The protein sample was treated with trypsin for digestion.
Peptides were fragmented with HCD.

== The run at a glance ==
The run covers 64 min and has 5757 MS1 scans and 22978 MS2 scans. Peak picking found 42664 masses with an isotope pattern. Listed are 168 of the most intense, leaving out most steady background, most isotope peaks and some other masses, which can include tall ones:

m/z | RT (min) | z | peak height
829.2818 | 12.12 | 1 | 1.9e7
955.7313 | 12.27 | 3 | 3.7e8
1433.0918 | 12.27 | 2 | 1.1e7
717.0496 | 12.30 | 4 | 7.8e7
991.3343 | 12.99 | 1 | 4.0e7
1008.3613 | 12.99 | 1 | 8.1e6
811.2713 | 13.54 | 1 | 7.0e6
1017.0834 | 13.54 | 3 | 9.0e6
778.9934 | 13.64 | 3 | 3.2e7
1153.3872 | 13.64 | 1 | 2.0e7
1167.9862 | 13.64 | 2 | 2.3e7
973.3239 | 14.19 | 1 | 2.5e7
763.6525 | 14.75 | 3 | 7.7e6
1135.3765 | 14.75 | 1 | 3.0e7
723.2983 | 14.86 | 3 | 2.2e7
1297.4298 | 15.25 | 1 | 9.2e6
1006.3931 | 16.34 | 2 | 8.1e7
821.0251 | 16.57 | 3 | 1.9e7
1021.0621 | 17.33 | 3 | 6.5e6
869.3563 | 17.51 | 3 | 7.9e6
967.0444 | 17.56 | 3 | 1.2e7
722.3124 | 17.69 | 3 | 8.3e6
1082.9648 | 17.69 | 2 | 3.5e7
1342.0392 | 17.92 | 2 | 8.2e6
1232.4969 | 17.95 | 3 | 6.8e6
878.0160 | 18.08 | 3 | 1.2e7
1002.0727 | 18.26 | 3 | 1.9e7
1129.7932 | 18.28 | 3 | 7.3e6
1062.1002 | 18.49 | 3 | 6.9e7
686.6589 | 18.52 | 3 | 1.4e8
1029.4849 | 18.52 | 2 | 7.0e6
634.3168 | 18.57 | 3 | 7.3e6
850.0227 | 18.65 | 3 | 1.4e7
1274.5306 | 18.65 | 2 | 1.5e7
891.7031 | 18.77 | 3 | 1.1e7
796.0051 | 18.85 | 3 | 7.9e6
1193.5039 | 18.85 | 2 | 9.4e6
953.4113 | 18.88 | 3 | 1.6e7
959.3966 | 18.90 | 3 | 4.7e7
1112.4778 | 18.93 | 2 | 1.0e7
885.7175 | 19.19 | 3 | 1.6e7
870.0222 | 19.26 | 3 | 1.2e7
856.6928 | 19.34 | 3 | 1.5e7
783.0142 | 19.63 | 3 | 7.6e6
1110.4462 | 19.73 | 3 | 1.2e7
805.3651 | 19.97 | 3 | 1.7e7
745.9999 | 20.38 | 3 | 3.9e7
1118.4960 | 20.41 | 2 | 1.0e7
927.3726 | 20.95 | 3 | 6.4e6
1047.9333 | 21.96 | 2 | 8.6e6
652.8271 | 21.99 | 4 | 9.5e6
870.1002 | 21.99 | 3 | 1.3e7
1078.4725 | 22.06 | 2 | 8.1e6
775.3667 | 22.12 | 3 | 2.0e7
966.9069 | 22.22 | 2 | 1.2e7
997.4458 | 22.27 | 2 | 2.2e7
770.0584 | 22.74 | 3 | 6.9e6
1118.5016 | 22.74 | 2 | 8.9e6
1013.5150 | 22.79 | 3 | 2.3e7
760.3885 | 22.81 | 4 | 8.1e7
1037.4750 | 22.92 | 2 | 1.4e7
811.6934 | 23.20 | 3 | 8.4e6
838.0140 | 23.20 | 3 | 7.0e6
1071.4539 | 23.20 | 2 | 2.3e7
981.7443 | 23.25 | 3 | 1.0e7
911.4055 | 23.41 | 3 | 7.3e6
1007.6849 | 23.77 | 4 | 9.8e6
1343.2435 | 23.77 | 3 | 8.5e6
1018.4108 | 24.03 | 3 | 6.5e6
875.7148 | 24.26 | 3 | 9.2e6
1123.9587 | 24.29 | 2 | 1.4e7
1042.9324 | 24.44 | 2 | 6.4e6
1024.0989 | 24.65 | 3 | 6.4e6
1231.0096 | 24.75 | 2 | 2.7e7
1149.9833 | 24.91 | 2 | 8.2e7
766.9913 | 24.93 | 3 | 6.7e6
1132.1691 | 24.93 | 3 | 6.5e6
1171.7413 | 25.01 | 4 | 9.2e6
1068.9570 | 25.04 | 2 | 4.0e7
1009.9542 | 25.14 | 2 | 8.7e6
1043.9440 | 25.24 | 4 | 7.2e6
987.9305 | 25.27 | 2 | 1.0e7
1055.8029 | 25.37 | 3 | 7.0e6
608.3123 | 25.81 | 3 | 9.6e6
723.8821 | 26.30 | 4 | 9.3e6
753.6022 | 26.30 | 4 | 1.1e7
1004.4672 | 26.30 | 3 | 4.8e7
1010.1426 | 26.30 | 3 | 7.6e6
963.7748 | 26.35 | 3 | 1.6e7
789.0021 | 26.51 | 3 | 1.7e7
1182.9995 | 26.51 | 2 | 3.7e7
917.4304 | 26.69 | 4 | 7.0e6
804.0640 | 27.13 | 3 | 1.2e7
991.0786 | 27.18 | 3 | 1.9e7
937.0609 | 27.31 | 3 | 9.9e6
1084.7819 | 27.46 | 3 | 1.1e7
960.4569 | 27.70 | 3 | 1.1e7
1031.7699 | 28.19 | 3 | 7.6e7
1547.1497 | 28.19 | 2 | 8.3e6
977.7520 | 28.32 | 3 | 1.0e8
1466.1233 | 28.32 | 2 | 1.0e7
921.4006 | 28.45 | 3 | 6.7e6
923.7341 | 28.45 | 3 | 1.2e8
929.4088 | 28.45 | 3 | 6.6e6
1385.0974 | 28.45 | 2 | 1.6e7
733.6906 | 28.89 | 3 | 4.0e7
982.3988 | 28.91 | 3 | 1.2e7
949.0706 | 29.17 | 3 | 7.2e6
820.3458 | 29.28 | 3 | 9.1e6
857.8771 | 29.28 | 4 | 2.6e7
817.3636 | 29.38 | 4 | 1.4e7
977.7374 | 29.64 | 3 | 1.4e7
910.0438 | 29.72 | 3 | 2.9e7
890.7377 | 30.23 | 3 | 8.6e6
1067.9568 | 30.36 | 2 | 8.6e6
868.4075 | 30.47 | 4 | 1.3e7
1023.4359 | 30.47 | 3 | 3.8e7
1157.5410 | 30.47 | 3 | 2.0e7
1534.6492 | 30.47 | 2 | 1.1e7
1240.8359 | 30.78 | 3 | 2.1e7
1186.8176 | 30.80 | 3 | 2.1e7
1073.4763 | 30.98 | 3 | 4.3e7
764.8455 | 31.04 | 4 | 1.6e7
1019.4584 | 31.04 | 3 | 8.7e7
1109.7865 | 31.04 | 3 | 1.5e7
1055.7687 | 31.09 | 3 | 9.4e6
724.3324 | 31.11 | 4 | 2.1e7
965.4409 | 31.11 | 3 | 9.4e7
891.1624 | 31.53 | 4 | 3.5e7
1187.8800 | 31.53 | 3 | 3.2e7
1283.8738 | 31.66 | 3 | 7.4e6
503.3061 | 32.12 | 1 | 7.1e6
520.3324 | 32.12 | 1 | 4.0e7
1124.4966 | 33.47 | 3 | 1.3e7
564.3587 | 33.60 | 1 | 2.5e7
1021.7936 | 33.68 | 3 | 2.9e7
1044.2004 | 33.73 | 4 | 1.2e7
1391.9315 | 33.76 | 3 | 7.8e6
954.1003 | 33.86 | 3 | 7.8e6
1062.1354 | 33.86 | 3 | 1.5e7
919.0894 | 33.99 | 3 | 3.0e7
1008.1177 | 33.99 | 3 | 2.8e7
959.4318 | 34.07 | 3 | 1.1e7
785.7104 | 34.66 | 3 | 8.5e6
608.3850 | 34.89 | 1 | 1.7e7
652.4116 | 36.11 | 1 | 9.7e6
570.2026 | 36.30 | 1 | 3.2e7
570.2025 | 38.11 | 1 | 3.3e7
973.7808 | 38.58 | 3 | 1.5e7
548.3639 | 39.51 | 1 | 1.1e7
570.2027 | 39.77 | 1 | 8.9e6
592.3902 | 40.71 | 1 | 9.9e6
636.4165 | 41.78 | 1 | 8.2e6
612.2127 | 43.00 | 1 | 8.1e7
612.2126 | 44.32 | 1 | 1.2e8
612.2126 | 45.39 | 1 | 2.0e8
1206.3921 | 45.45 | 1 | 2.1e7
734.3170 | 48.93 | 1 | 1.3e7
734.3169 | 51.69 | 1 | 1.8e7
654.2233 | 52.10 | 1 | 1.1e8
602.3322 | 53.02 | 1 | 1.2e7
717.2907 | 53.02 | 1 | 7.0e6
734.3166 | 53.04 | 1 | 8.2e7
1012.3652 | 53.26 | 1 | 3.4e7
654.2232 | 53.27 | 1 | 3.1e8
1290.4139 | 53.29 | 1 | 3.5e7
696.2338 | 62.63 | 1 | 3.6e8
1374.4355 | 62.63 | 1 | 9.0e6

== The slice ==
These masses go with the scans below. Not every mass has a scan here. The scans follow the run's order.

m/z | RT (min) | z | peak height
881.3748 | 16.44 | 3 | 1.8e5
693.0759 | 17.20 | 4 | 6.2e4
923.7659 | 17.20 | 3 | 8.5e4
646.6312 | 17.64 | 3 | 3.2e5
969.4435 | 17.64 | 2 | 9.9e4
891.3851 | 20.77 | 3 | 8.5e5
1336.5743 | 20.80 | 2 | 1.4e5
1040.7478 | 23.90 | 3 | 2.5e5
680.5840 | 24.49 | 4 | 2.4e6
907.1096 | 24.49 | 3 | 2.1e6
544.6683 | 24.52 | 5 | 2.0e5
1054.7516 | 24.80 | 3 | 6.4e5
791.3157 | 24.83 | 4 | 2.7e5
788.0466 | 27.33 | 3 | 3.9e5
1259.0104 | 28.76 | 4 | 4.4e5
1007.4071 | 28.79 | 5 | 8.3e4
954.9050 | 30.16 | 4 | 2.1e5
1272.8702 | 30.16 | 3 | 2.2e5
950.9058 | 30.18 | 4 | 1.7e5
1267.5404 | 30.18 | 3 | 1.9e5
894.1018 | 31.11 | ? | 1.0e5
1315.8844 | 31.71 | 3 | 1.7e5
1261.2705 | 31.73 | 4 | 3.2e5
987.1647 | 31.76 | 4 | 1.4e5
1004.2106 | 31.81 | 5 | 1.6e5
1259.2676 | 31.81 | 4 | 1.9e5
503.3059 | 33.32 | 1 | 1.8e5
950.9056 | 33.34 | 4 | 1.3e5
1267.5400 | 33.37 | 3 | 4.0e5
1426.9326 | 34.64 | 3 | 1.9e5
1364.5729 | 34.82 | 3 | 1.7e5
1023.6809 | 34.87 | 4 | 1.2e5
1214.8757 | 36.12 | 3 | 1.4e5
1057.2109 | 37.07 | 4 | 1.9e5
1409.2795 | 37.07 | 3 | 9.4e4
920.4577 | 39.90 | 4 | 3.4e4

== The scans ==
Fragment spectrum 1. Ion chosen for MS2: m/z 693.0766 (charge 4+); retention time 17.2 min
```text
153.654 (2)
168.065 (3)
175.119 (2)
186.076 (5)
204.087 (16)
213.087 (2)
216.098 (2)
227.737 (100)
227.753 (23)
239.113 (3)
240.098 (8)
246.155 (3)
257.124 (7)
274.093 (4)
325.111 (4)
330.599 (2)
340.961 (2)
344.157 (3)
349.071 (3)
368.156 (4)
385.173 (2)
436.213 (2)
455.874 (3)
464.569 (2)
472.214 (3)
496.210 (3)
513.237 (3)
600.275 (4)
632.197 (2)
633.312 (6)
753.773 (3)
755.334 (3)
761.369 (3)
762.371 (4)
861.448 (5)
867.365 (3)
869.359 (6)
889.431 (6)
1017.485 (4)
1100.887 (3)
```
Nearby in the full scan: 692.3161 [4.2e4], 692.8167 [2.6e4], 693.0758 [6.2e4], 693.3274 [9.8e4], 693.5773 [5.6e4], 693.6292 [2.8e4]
Fragment annotation: 175.119 = y1 | 216.098 = b2 | 246.155 = y2 | 344.157 = b3 | 472.214 = b4 | 600.275 = b5 | 633.312 = y5 | 761.369 = y6 | 889.431 = y7 | 1017.485 = y8
Proposed peptides:
1. SQQQQQQQQQQQQQQQQQQMAR	90%

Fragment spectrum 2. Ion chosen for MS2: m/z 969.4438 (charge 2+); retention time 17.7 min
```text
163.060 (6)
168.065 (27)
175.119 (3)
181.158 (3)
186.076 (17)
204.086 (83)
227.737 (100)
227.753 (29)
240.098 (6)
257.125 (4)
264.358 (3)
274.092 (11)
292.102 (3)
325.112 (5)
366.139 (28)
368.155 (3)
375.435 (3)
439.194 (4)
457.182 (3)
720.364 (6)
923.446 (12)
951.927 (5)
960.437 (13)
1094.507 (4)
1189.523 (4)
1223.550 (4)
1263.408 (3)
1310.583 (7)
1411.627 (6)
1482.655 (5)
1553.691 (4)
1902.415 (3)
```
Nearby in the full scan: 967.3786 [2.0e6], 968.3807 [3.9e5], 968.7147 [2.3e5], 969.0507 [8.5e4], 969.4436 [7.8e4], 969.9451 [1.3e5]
Fragment annotation: 175.119 = y1 | 240.098 = b2-NH3 | 257.125 = b2 | 368.155 = b3-NH3 | 439.194 = b4-NH3 | 960.437 = parent-H2O^2 | 1094.507 = y10 | 1223.550 = y11 | 1310.583 = y12 | 1411.627 = y13 | 1482.655 = y14 | 1553.691 = y15
Proposed peptides:
1. QQQAATSESSNQSETSVR	90%

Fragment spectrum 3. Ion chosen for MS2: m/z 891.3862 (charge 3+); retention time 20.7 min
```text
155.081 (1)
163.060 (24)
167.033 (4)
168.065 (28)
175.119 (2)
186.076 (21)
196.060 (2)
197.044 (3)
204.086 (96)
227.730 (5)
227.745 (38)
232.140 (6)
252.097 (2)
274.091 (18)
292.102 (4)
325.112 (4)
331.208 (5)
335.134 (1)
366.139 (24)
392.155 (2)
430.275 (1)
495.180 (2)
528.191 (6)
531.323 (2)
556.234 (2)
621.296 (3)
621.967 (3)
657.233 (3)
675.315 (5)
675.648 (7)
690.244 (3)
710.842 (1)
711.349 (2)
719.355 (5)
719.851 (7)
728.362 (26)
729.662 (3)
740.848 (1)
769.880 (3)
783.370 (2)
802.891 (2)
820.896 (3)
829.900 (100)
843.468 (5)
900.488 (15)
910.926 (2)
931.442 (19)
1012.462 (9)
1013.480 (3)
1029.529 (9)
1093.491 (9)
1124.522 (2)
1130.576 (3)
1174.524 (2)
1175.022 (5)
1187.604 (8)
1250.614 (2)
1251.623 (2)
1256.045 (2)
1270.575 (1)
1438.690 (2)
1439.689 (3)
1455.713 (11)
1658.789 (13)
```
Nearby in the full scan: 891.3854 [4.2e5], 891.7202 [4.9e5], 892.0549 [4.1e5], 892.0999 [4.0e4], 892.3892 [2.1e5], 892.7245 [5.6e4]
Fragment annotation: 155.081 = b2 | 168.065 = HexNAc-2H2O oxonium | 175.119 = y1 | 186.076 = HexNAc-H2O oxonium | 204.086 = HexNAc oxonium | 232.140 = y2 | 252.097 = b3-NH3 | 331.208 = y3 | 366.139 = HexHexNAc oxonium | 430.275 = y4 | 528.191 = Hex2HexNAc oxonium | 531.323 = y5 | 556.234 = b6 | 621.296 = Y2^3 | 675.315 = Y3^3 | 675.648 = Y3^3 13C | 728.362 = Y0^2 | 829.900 = Y1^2 | 843.468 = y8 | 900.488 = y9 | 931.442 = Y2^2 | 1012.462 = Y3^2 | 1029.529 = y10 | 1093.491 = Y4^2 | 1130.576 = y11 | 1174.524 = Y5^2 | 1187.604 = y12 | 1455.713 = Y0 | 1658.789 = Y1
Proposed peptides:
1. GPNGTEGPSQTVVGR plus an N-glycan near 1216 Da; its composition is open	90%

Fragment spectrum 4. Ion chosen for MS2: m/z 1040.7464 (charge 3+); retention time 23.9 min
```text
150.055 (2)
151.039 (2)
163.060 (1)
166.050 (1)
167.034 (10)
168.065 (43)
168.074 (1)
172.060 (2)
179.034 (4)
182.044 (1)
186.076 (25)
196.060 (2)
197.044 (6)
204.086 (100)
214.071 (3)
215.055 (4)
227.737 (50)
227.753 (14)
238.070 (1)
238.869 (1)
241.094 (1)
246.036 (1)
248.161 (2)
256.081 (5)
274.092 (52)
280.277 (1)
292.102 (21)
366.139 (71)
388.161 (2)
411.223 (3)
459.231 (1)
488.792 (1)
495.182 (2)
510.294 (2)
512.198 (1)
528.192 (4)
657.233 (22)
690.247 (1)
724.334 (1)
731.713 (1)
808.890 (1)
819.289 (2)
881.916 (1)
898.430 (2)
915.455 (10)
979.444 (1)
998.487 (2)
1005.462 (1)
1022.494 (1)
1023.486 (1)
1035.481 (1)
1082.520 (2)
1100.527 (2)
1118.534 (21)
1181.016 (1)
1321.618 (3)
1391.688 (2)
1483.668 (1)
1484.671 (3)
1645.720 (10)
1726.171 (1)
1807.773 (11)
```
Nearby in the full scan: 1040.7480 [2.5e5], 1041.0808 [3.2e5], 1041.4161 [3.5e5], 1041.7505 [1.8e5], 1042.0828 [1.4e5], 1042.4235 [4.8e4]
Fragment annotation: 168.065 = HexNAc-2H2O oxonium | 186.076 = HexNAc-H2O oxonium | 204.086 = HexNAc oxonium | 241.094 = b3-H2O | 248.161 = y2 | 274.092 = NeuAc-H2O oxonium | 292.102 = NeuAc oxonium | 366.139 = HexHexNAc oxonium | 388.161 = b4-H2O | 411.223 = y3 | 510.294 = y4 | 528.192 = Hex2HexNAc oxonium | 657.233 = HexHexNAcNeuAc oxonium | 915.455 = Y0 | 1118.534 = Y1 | 1321.618 = Y2 | 1483.668 = Y3 | 1645.720 = Y4 | 1807.773 = Y5
Proposed peptides:
1. NGSFVYTK carrying about 2205 Da of N-glycan of unsettled composition	90%

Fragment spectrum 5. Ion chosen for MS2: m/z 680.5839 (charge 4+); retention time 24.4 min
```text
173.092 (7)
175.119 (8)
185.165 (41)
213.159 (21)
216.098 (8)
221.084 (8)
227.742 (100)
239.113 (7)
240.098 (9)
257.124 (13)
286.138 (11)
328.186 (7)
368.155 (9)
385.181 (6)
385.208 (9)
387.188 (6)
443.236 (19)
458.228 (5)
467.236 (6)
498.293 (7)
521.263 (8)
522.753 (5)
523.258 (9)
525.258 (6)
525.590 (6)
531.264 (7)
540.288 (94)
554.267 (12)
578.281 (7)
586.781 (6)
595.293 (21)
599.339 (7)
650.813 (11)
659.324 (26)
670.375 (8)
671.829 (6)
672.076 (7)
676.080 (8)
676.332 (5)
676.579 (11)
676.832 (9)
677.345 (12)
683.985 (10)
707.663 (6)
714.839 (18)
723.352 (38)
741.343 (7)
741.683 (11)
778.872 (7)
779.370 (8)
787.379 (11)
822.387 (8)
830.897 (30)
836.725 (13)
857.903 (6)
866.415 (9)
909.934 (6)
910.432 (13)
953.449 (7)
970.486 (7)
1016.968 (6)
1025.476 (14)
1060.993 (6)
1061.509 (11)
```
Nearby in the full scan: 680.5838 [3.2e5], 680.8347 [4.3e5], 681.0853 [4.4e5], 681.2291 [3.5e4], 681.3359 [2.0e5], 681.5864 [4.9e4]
Fragment annotation: 173.092 = internal TA | 175.119 = y1 | 185.165 = a2 | 213.159 = b2 | 216.098 = internal SQ | 257.124 = internal QQ | 286.138 = internal LDG | 328.186 = b3 | 385.181 = internal QQQ | 385.208 = b4 | 387.188 = internal DGLT | 443.236 = y4 | 467.236 = y8^2 | 498.293 = b5 | 522.753 = y9-NH3^2 | 523.258 = y5-NH3 | 525.258 = y13^3 | 525.590 = y13^3 13C | 531.264 = y9^2 | 540.288 = y5 | 554.267 = y14^3 | 586.781 = y10-NH3^2 | 595.293 = y10^2 | 599.339 = b6 | 650.813 = y11-NH3^2 | 659.324 = y11^2 | 670.375 = b7 | 676.080 = parent-H2O^4 | 676.332 = parent-NH3^4 | 676.579 = parent-NH3^4 13C | 676.832 = parent-NH3^4 13C2 | 677.345 = y6 | 683.985 = y19^3 | 707.663 = y20^3 | 714.839 = y12-NH3^2 | 723.352 = y12^2 | 741.343 = y21^3 | 741.683 = y21^3 13C | 778.872 = y13-NH3^2 | 779.370 = y13-NH3^2 13C | 787.379 = y13^2 | 822.387 = y14-NH3^2 | 830.897 = y14^2 | 857.903 = y15-NH3^2 | 866.415 = y15^2 | 909.934 = y16^2 | 953.449 = y17^2 | 970.486 = b11-H2O | 1016.968 = y19-NH3^2 | 1025.476 = y19^2 | 1060.993 = y20^2
Proposed peptides:
1. VLDGLTAGSSSASQQQQQQQHPPGNR	99%

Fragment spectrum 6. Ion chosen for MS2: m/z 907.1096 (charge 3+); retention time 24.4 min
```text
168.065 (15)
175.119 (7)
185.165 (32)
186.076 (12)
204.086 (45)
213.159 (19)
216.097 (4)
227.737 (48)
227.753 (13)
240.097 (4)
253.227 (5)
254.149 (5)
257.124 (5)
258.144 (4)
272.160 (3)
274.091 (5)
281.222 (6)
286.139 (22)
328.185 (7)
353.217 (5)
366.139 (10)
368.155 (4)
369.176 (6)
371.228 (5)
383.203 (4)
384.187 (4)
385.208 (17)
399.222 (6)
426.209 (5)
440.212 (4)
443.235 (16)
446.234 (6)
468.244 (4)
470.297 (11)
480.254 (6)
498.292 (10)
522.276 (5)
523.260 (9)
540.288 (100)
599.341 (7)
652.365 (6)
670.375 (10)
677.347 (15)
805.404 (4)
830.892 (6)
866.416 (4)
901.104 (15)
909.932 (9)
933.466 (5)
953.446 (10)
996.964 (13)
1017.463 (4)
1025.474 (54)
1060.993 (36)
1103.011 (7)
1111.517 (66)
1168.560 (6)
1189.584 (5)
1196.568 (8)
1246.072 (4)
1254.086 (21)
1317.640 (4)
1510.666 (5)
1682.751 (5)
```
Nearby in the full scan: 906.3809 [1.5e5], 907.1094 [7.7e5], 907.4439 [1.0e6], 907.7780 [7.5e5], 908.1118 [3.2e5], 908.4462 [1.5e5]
Same neutral mass as scan 5, in a different charge state and at about the same time. The peaks in common include scan 5's y5, y6, y14^2, y15^2, y16^2, y17^2, y19^2 and y20^2.
Fragment annotation: 175.119 = y1 | 185.165 = a2 | 213.159 = b2 | 216.097 = internal SQ | 254.149 = internal GLT-H2O | 257.124 = internal QQ | 272.160 = internal GLT | 286.139 = internal LDG | 328.185 = b3 | 385.208 = b4 | 399.222 = internal LDGL | 426.209 = y4-NH3 | 443.235 = y4 | 470.297 = a5 | 498.292 = b5 | 523.260 = y5-NH3 | 540.288 = y5 | 599.341 = b6 | 652.365 = b7-H2O | 670.375 = b7 | 677.347 = y6 | 805.404 = y7 | 830.892 = y14^2 | 866.416 = y15^2 | 901.104 = parent-H2O^3 | 909.932 = y16^2 | 933.466 = y8 | 953.446 = y17^2 | 996.964 = y18^2 | 1025.474 = y19^2 | 1060.993 = y20^2 | 1103.011 = y21-NH3^2 | 1111.517 = y21^2 | 1189.584 = y10 | 1196.568 = y23^2 | 1254.086 = y24^2 | 1317.640 = y11
Proposed peptides:
1. VLDGLTAGSSSASQQQQQQQHPPGNR	99%

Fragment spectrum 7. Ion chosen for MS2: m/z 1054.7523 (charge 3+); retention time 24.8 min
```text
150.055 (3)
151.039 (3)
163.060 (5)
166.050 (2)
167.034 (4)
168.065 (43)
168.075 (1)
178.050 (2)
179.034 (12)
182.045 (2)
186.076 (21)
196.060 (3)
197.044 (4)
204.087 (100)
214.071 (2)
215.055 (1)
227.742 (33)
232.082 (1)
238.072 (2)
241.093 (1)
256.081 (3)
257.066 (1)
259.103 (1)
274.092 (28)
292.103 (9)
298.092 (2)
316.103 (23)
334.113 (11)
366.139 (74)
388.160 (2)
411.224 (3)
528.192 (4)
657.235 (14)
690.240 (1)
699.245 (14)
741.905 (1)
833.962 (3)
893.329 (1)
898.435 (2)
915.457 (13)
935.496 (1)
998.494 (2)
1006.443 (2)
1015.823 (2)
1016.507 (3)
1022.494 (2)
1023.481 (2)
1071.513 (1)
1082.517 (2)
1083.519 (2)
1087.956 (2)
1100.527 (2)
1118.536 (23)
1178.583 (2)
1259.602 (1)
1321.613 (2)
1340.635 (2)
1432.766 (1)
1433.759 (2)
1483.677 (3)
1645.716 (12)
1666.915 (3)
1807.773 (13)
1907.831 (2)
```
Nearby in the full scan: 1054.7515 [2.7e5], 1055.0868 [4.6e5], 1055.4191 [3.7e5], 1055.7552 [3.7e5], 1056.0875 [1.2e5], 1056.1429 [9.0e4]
Fragment annotation: 168.065 = HexNAc-2H2O oxonium | 186.076 = HexNAc-H2O oxonium | 204.087 = HexNAc oxonium | 241.093 = b3-H2O | 259.103 = b3 | 274.092 = NeuAc-H2O oxonium | 292.103 = NeuAc oxonium | 366.139 = HexHexNAc oxonium | 388.160 = b4-H2O | 411.224 = y3 | 528.192 = Hex2HexNAc oxonium | 657.235 = HexHexNAcNeuAc oxonium | 915.457 = Y0 | 1118.536 = Y1 | 1321.613 = Y2 | 1483.677 = Y3 | 1645.716 = Y4 | 1807.773 = Y5
Proposed peptides:
1. N(HexNAc5Hex4NeuAc2)GSFVYTK isolated at M+1	90%

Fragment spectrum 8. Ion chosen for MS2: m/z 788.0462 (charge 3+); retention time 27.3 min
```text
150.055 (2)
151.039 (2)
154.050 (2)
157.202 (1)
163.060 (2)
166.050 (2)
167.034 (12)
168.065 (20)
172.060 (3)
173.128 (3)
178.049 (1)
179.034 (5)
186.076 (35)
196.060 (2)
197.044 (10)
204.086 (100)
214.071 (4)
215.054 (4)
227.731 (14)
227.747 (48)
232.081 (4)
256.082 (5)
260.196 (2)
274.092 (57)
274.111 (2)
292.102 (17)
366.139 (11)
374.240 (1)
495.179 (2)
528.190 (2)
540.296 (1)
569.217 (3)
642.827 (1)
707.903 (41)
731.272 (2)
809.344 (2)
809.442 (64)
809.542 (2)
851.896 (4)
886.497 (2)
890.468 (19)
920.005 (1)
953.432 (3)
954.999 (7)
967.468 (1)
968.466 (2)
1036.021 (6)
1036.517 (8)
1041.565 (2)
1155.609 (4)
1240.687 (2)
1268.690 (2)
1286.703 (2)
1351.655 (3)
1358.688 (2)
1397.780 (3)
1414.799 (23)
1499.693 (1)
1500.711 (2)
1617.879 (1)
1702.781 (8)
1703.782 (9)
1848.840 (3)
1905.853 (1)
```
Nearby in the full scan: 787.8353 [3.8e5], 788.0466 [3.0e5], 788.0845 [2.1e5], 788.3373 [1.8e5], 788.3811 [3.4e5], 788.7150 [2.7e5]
Fragment annotation: no assignments
Proposed peptides: no confident match

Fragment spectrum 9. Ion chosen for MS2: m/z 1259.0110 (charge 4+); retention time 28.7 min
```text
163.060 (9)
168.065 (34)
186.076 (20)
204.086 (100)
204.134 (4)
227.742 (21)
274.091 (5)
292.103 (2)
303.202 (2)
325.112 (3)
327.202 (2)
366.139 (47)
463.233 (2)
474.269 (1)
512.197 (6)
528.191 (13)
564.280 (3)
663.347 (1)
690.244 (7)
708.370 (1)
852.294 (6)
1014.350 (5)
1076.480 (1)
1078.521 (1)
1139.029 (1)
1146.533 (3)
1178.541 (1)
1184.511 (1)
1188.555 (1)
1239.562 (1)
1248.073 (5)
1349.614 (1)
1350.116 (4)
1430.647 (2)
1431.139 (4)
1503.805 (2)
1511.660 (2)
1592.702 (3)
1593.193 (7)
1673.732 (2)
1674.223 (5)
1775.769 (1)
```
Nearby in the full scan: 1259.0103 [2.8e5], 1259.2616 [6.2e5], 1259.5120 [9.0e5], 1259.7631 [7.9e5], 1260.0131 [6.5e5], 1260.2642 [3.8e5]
Fragment annotation: 168.065 = HexNAc-2H2O oxonium | 186.076 = HexNAc-H2O oxonium | 204.086 = HexNAc oxonium | 204.134 = y2 | 274.091 = NeuAc-H2O oxonium | 292.103 = NeuAc oxonium | 303.202 = y3 | 327.202 = b3 | 366.139 = HexHexNAc oxonium | 463.233 = y4 | 474.269 = b4 | 512.197 = HexHexNAcFuc oxonium | 528.191 = Hex2HexNAc oxonium | 564.280 = y5 | 663.347 = y6 | 708.370 = b6 | 1078.521 = b10 | 1146.533 = Y1^2 | 1248.073 = Y2^2
Proposed peptides:
1. VINFYAGANQSM(ox)NVTC(cam)VGK plus an N-glycan near 2944 Da; its composition is open	90%

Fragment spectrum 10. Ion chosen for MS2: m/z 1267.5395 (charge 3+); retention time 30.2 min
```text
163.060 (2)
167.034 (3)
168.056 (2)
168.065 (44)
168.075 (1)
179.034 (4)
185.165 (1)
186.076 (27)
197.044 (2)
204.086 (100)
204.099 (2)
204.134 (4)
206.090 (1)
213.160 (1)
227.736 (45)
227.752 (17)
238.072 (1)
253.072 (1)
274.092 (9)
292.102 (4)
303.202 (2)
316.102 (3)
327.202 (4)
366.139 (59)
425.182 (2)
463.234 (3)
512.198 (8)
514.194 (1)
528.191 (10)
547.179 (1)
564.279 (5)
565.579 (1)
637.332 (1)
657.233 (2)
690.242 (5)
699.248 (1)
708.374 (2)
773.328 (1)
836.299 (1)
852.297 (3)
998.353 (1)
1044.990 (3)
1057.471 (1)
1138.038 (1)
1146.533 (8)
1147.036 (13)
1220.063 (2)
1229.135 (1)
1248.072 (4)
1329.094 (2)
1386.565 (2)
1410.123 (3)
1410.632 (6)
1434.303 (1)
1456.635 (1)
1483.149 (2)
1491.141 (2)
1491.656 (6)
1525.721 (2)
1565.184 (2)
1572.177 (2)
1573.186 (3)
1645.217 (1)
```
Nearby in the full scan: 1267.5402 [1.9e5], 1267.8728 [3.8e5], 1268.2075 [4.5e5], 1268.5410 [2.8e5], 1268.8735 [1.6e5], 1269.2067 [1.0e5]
Fragment annotation: 168.065 = HexNAc-2H2O oxonium | 185.165 = a2 | 186.076 = HexNAc-H2O oxonium | 204.086 = HexNAc oxonium | 204.134 = y2 | 213.160 = b2 | 303.202 = y3 | 327.202 = b3 | 366.139 = HexHexNAc oxonium | 425.182 = internal NFY | 463.234 = y4 | 512.198 = HexHexNAcFuc oxonium | 528.191 = Hex2HexNAc oxonium | 564.279 = y5 | 637.332 = b5 | 708.374 = b6 | 1044.990 = Y0^2 | 1146.533 = Y1^2 | 1147.036 = Y1^2 13C | 1248.072 = Y2^2 | 1329.094 = Y3^2 | 1410.123 = Y4^2 | 1410.632 = Y4^2 13C | 1491.141 = Y5^2 | 1491.656 = Y5^2 13C | 1525.721 = b14
Proposed peptides:
1. VINFYAGANQSM(ox)NVTC(cam)VGK carrying about 1712 Da of N-glycan of unsettled composition	90%

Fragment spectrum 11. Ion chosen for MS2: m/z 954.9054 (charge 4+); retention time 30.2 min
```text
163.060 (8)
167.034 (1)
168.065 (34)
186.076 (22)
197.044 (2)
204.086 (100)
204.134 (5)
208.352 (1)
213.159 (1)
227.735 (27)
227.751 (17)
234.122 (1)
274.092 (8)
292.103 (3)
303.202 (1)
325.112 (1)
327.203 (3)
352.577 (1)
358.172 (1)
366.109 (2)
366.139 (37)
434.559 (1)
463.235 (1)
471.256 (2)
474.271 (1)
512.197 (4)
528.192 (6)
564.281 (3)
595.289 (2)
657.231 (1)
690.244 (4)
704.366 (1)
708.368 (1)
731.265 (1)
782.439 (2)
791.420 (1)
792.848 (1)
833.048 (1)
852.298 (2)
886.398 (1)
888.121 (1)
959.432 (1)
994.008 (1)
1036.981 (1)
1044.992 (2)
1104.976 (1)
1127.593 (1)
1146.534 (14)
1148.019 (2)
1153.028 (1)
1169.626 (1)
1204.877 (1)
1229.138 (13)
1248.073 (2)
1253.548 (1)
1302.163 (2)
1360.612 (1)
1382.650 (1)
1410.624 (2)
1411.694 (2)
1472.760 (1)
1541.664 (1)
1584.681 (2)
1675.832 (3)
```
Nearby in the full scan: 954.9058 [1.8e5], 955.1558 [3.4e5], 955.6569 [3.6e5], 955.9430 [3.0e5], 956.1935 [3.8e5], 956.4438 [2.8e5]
Fragment annotation: 168.065 = HexNAc-2H2O oxonium | 186.076 = HexNAc-H2O oxonium | 204.086 = HexNAc oxonium | 204.134 = y2 | 213.159 = b2 | 303.202 = y3 | 327.203 = b3 | 366.139 = HexHexNAc oxonium | 463.235 = y4 | 474.271 = b4 | 512.197 = HexHexNAcFuc oxonium | 528.192 = Hex2HexNAc oxonium | 564.281 = y5 | 708.368 = b6 | 886.398 = Y3^3 | 1044.992 = Y0^2 | 1146.534 = Y1^2 | 1248.073 = Y2^2
Proposed peptides:
1. VINFYAGANQSM(ox)NVTC(cam)VGK, glycosylated (about 1728 Da of glycan, composition uncertain)	90%

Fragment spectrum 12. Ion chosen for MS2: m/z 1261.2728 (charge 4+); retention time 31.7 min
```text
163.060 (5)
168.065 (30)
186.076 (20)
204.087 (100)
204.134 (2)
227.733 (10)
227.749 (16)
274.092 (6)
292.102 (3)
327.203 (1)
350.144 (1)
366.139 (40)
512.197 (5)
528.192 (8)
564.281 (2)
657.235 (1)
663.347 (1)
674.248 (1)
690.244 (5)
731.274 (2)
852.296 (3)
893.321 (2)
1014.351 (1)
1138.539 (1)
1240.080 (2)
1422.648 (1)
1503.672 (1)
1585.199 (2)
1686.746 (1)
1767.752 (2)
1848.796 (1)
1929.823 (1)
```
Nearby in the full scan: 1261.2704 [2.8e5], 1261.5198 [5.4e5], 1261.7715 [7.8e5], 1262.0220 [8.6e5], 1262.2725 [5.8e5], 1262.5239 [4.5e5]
Fragment annotation: 168.065 = HexNAc-2H2O oxonium | 186.076 = HexNAc-H2O oxonium | 204.087 = HexNAc oxonium | 204.134 = y2 | 327.203 = b3 | 366.139 = HexHexNAc oxonium | 512.197 = HexHexNAcFuc oxonium | 528.192 = Hex2HexNAc oxonium | 564.281 = y5 | 663.347 = y6 | 1138.539 = Y1^2 | 1240.080 = Y2^2
Proposed peptides:
1. VINFYAGANQSMNVTC(cam)VGK with an N-glycan of about 2969 Da, composition not settled	90%

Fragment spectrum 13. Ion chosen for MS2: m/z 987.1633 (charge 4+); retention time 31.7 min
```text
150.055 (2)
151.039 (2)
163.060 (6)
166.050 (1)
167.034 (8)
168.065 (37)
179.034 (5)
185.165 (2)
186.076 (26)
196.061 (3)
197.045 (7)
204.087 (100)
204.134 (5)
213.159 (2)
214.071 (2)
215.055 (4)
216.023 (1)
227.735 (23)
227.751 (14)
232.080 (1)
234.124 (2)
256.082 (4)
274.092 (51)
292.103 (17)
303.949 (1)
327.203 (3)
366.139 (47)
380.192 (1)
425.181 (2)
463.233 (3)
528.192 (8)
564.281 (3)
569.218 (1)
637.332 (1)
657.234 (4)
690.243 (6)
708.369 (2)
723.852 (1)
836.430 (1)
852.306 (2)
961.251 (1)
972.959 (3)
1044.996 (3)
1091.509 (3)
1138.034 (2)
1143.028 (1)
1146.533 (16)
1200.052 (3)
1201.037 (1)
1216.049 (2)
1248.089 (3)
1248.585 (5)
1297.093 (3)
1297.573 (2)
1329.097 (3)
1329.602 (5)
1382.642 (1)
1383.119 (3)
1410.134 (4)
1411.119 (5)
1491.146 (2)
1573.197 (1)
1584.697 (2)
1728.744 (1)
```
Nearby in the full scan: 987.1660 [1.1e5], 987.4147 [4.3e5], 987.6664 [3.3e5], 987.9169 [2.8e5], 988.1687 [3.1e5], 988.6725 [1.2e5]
Fragment annotation: 168.065 = HexNAc-2H2O oxonium | 185.165 = a2 | 186.076 = HexNAc-H2O oxonium | 204.087 = HexNAc oxonium | 204.134 = y2 | 213.159 = b2 | 274.092 = NeuAc-H2O oxonium | 292.103 = NeuAc oxonium | 327.203 = b3 | 366.139 = HexHexNAc oxonium | 380.192 = y7-H2O^2 | 425.181 = internal NFY | 463.233 = y4 | 528.192 = Hex2HexNAc oxonium | 564.281 = y5 | 637.332 = b5 | 657.234 = HexHexNAcNeuAc oxonium | 708.369 = b6 | 836.430 = b8 | 1044.996 = Y0^2 | 1146.533 = Y1^2 | 1329.097 = Y3^2 | 1329.602 = Y3^2 13C | 1410.134 = Y4^2 | 1491.146 = Y5^2
Proposed peptides:
1. VINFYAGANQSM(ox)NVTC(cam)VGK plus an N-glycan near 1857 Da; its composition is open	90%

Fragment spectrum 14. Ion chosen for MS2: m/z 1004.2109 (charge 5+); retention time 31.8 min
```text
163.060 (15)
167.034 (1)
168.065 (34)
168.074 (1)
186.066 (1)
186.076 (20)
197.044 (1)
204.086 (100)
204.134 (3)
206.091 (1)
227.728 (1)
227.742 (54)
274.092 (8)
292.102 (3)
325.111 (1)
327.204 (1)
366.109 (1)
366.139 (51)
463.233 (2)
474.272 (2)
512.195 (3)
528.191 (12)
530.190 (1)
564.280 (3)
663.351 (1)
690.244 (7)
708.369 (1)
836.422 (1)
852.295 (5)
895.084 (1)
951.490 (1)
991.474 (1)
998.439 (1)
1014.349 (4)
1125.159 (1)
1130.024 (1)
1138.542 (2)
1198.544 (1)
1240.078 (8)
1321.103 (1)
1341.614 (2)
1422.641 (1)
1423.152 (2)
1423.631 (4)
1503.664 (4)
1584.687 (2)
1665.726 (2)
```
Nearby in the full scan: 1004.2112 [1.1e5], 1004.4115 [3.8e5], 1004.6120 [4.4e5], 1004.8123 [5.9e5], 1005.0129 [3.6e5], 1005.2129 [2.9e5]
Fragment annotation: 168.065 = HexNAc-2H2O oxonium | 186.076 = HexNAc-H2O oxonium | 204.086 = HexNAc oxonium | 204.134 = y2 | 274.092 = NeuAc-H2O oxonium | 292.102 = NeuAc oxonium | 327.204 = b3 | 366.139 = HexHexNAc oxonium | 463.233 = y4 | 474.272 = b4 | 512.195 = HexHexNAcFuc oxonium | 528.191 = Hex2HexNAc oxonium | 564.280 = y5 | 663.351 = y6 | 708.369 = b6 | 836.422 = b8 | 1138.542 = Y1^2 | 1240.078 = Y2^2 | 1321.103 = Y3^2
Proposed peptides:
1. VINFYAGANQSMNVTC(cam)VGK plus an N-glycan near 2944 Da; its composition is open	90%

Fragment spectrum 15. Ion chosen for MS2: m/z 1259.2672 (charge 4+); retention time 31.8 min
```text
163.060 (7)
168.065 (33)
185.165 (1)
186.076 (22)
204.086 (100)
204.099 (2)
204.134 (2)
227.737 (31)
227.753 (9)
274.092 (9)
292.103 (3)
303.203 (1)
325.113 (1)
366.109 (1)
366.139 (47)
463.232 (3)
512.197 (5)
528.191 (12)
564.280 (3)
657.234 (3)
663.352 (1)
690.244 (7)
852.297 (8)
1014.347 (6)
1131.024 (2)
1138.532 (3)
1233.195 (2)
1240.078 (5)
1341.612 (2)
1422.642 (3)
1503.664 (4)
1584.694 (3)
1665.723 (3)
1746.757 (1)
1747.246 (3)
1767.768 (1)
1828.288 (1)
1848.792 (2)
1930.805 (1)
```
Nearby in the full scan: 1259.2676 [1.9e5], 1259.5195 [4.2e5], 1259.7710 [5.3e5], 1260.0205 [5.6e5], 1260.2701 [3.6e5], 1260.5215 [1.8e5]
Fragment annotation: no assignments
Proposed peptides: no confident match

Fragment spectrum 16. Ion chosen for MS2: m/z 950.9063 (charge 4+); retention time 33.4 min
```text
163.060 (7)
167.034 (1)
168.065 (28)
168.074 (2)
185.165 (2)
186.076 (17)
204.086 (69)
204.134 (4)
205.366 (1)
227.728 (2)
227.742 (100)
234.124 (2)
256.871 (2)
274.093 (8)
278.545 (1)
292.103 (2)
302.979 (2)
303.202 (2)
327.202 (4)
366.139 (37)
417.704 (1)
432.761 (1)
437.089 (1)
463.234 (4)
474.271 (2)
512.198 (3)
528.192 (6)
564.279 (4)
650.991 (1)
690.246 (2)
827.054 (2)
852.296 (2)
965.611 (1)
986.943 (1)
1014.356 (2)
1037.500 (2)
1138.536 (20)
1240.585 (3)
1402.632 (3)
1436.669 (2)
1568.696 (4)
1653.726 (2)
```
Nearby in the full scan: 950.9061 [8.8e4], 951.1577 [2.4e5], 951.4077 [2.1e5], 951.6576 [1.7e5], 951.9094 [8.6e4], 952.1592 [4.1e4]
Fragment annotation: 168.065 = HexNAc-2H2O oxonium | 185.165 = a2 | 186.076 = HexNAc-H2O oxonium | 204.086 = HexNAc oxonium | 204.134 = y2 | 303.202 = y3 | 327.202 = b3 | 366.139 = HexHexNAc oxonium | 463.234 = y4 | 474.271 = b4 | 512.198 = HexHexNAcFuc oxonium | 528.192 = Hex2HexNAc oxonium | 564.279 = y5 | 827.054 = Y2^3 | 1138.536 = Y1^2 | 1436.669 = y14
Proposed peptides:
1. VINFYAGANQSMNVTC(cam)VGK plus an N-glycan near 1728 Da; its composition is open	90%

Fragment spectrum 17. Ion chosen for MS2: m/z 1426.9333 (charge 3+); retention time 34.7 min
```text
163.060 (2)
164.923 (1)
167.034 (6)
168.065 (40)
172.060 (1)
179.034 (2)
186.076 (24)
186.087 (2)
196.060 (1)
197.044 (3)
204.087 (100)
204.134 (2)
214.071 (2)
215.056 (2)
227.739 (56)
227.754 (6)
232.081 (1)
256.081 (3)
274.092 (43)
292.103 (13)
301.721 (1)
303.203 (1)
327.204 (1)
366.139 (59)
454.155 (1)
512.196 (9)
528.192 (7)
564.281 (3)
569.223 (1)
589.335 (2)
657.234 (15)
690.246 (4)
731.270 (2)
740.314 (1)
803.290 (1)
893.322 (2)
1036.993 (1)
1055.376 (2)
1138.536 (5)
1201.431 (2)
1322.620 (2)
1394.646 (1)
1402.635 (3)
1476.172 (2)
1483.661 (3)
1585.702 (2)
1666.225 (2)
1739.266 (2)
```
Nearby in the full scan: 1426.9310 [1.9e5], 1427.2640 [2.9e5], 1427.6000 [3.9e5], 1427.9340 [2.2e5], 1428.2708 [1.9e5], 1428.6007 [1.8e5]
Fragment annotation: 168.065 = HexNAc-2H2O oxonium | 186.076 = HexNAc-H2O oxonium | 186.087 = internal AN | 204.087 = HexNAc oxonium | 204.134 = y2 | 274.092 = NeuAc-H2O oxonium | 292.103 = NeuAc oxonium | 303.203 = y3 | 327.204 = b3 | 366.139 = HexHexNAc oxonium | 512.196 = HexHexNAcFuc oxonium | 528.192 = Hex2HexNAc oxonium | 564.281 = y5 | 657.234 = HexHexNAcNeuAc oxonium | 1036.993 = Y0^2 | 1138.536 = Y1^2
Proposed peptides:
1. VINFYAGANQSMNVTC(cam)VGK plus an N-glycan near 2206 Da; its composition is open	90%

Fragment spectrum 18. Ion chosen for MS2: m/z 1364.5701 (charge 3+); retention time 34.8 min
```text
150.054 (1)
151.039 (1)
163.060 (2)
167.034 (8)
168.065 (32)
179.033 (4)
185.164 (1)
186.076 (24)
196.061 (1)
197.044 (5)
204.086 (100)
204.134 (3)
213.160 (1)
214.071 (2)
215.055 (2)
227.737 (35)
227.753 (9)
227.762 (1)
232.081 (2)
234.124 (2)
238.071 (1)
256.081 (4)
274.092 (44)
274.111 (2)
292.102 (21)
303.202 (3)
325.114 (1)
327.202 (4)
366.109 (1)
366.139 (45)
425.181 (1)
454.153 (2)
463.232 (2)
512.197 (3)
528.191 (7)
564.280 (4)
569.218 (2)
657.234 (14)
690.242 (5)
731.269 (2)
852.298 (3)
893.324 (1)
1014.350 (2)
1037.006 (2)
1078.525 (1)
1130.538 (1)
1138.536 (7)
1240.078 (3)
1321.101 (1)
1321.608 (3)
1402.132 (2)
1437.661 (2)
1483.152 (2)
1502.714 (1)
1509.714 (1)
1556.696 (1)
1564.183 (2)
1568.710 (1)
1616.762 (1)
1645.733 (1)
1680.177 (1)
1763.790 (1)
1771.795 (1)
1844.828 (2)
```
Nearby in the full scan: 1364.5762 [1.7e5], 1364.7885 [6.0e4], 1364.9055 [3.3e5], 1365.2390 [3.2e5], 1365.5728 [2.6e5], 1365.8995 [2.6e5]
Fragment annotation: 168.065 = HexNAc-2H2O oxonium | 185.164 = a2 | 186.076 = HexNAc-H2O oxonium | 204.086 = HexNAc oxonium | 204.134 = y2 | 213.160 = b2 | 274.092 = NeuAc-H2O oxonium | 292.102 = NeuAc oxonium | 303.202 = y3 | 327.202 = b3 | 366.139 = HexHexNAc oxonium | 425.181 = internal NFY | 463.232 = y4 | 512.197 = HexHexNAcFuc oxonium | 528.191 = Hex2HexNAc oxonium | 564.280 = y5 | 657.234 = HexHexNAcNeuAc oxonium | 1037.006 = Y0^2 | 1078.525 = b10 | 1138.536 = Y1^2 | 1240.078 = Y2^2 | 1321.101 = Y3^2 | 1321.608 = Y3^2 13C | 1402.132 = Y4^2 | 1483.152 = Y5^2 | 1509.714 = b14
Proposed peptides:
1. VINFYAGANQSMNVTC(cam)VGK with an N-glycan of composition HexNAc3Hex6Fuc1NeuAc1 (+2018.708 Da) (unlocalised)	90%

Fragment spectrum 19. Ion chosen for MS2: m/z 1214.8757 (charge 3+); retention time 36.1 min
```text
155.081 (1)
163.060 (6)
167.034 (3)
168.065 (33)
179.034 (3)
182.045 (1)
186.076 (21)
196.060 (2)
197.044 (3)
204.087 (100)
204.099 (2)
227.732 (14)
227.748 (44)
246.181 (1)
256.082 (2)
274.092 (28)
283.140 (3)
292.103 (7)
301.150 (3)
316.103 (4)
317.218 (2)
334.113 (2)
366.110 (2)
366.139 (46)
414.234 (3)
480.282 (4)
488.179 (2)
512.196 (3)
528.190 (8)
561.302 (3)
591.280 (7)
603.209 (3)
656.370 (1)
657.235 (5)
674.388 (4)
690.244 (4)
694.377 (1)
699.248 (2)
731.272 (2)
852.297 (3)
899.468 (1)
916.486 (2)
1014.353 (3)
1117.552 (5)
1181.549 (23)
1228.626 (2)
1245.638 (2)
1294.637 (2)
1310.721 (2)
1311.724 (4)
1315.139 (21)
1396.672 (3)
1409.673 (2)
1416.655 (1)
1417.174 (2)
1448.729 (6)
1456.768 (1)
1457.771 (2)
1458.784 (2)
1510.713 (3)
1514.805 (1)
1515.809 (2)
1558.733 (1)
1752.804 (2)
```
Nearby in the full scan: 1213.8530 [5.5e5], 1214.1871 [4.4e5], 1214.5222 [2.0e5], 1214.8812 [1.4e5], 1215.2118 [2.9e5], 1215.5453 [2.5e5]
Fragment annotation: no assignments
Proposed peptides: unknown

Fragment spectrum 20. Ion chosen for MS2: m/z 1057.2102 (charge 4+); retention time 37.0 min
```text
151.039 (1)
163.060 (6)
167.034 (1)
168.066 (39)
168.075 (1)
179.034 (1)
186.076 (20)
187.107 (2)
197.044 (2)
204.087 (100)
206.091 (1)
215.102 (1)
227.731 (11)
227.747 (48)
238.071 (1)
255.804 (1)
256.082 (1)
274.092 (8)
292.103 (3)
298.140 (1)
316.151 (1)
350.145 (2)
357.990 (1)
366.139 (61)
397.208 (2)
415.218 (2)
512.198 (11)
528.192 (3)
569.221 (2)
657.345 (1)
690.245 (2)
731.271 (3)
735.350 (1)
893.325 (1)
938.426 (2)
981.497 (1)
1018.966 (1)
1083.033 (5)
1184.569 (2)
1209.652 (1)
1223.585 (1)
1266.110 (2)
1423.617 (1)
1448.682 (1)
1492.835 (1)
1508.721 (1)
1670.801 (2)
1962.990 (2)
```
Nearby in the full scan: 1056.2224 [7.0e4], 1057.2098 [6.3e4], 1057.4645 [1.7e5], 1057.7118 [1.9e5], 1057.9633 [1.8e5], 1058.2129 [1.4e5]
Fragment annotation: 168.066 = HexNAc-2H2O oxonium | 186.076 = HexNAc-H2O oxonium | 187.107 = a2 | 204.087 = HexNAc oxonium | 215.102 = b2 | 274.092 = NeuAc-H2O oxonium | 292.103 = NeuAc oxonium | 298.140 = b3-H2O | 316.151 = b3 | 366.139 = HexHexNAc oxonium | 397.208 = b4-H2O | 415.218 = b4 | 512.198 = HexHexNAcFuc oxonium | 528.192 = Hex2HexNAc oxonium | 657.345 = b6 | 735.350 = y6 | 981.497 = Y0^2 | 1083.033 = Y1^2 | 1184.569 = Y2^2
Proposed peptides:
1. DVTVIEGEVATISC(cam)QVN(HexNAc5Hex5Fuc1NeuAc1)K isolated at M+1	90%

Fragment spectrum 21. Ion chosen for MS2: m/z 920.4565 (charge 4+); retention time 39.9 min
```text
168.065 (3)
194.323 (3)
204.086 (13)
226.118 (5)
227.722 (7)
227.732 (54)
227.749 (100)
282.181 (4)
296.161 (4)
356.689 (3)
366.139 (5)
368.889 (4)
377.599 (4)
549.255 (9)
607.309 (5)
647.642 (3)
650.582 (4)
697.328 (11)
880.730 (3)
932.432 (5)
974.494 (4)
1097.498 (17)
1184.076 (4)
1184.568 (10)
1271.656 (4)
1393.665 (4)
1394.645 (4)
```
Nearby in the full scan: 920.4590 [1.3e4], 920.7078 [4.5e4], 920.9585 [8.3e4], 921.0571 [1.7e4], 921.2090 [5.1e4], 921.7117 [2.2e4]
Fragment annotation: 549.255 = y10^2 | 697.328 = y14^2 | 932.432 = b10 | 1097.498 = y10 | 1184.076 = y25^2 | 1184.568 = y25^2 13C | 1393.665 = y14
Proposed peptides:
1. ENSGSSSIGIPIAVPTPSPPTAGPAPGAAPGSQYGTMTR	60%

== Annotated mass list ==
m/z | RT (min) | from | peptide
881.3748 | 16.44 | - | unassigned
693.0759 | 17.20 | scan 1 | SQQQQQQQQQQQQQQQQQQMAR
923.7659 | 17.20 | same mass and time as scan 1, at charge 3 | SQQQQQQQQQQQQQQQQQQMAR
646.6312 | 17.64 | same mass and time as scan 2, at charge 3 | QQQAATSESSNQSETSVR
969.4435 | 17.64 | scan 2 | QQQAATSESSNQSETSVR
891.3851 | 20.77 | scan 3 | GPNGTEGPSQTVVGR plus an N-glycan near 1216 Da; its composition is open
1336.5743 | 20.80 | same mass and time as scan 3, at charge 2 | GPNGTEGPSQTVVGR with an N-glycan of about 1216 Da, composition not settled
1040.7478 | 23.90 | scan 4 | NGSFVYTK, glycosylated (about 2205 Da of glycan, composition uncertain)
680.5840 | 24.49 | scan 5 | VLDGLTAGSSSASQQQQQQQHPPGNR
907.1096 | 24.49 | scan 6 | VLDGLTAGSSSASQQQQQQQHPPGNR
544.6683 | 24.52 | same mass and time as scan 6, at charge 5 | VLDGLTAGSSSASQQQQQQQHPPGNR
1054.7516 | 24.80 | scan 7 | N(HexNAc5Hex4NeuAc2)GSFVYTK isolated at M+1
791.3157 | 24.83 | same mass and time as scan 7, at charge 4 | N(HexNAc5Hex4NeuAc2)GSFVYTK isolated at M+1
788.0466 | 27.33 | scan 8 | unassigned
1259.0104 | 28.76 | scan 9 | VINFYAGANQSM(ox)NVTC(cam)VGK, glycosylated (about 2944 Da of glycan, composition uncertain)
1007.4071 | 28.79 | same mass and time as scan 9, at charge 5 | VINFYAGANQSM(ox)NVTC(cam)VGK plus an N-glycan near 2944 Da; its composition is open
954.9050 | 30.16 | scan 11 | VINFYAGANQSM(ox)NVTC(cam)VGK, glycosylated (about 1728 Da of glycan, composition uncertain)
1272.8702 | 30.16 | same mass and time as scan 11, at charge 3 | VINFYAGANQSM(ox)NVTC(cam)VGK with an N-glycan of about 1728 Da, composition not settled
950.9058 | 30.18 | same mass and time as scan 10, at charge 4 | VINFYAGANQSM(ox)NVTC(cam)VGK with an N-glycan of about 1712 Da, composition not settled
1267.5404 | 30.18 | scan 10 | VINFYAGANQSM(ox)NVTC(cam)VGK with an N-glycan of about 1712 Da, composition not settled
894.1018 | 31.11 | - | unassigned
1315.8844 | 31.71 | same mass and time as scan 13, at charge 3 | VINFYAGANQSM(ox)NVTC(cam)VGK carrying about 1857 Da of N-glycan of unsettled composition
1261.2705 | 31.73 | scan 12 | VINFYAGANQSMNVTC(cam)VGK, glycosylated (about 2969 Da of glycan, composition uncertain)
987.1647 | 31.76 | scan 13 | VINFYAGANQSM(ox)NVTC(cam)VGK with an N-glycan of about 1857 Da, composition not settled
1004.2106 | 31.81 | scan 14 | VINFYAGANQSMNVTC(cam)VGK carrying about 2944 Da of N-glycan of unsettled composition
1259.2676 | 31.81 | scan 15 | unassigned
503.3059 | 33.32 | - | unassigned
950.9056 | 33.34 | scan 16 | VINFYAGANQSMNVTC(cam)VGK with an N-glycan of about 1728 Da, composition not settled
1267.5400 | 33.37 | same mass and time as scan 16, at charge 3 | VINFYAGANQSMNVTC(cam)VGK carrying about 1728 Da of N-glycan of unsettled composition
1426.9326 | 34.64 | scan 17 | VINFYAGANQSMNVTC(cam)VGK carrying about 2206 Da of N-glycan of unsettled composition
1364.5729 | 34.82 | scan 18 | VINFYAGANQSMNVTC(cam)VGK with an N-glycan of composition HexNAc3Hex6Fuc1NeuAc1 (+2018.708 Da); the site is not settled
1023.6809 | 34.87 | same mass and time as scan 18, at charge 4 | VINFYAGANQSMNVTC(cam)VGK + an N-glycan of composition HexNAc3Hex6Fuc1NeuAc1 (+2018.708 Da) (site open)
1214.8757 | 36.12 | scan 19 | unassigned
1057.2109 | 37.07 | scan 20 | DVTVIEGEVATISC(cam)QVN(HexNAc5Hex5Fuc1NeuAc1)K isolated at M+1
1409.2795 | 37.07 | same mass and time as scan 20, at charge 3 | DVTVIEGEVATISC(cam)QVN(HexNAc5Hex5Fuc1NeuAc1)K isolated at M+1
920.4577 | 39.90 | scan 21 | ENSGSSSIGIPIAVPTPSPPTAGPAPGAAPGSQYGTMTR (uncertain)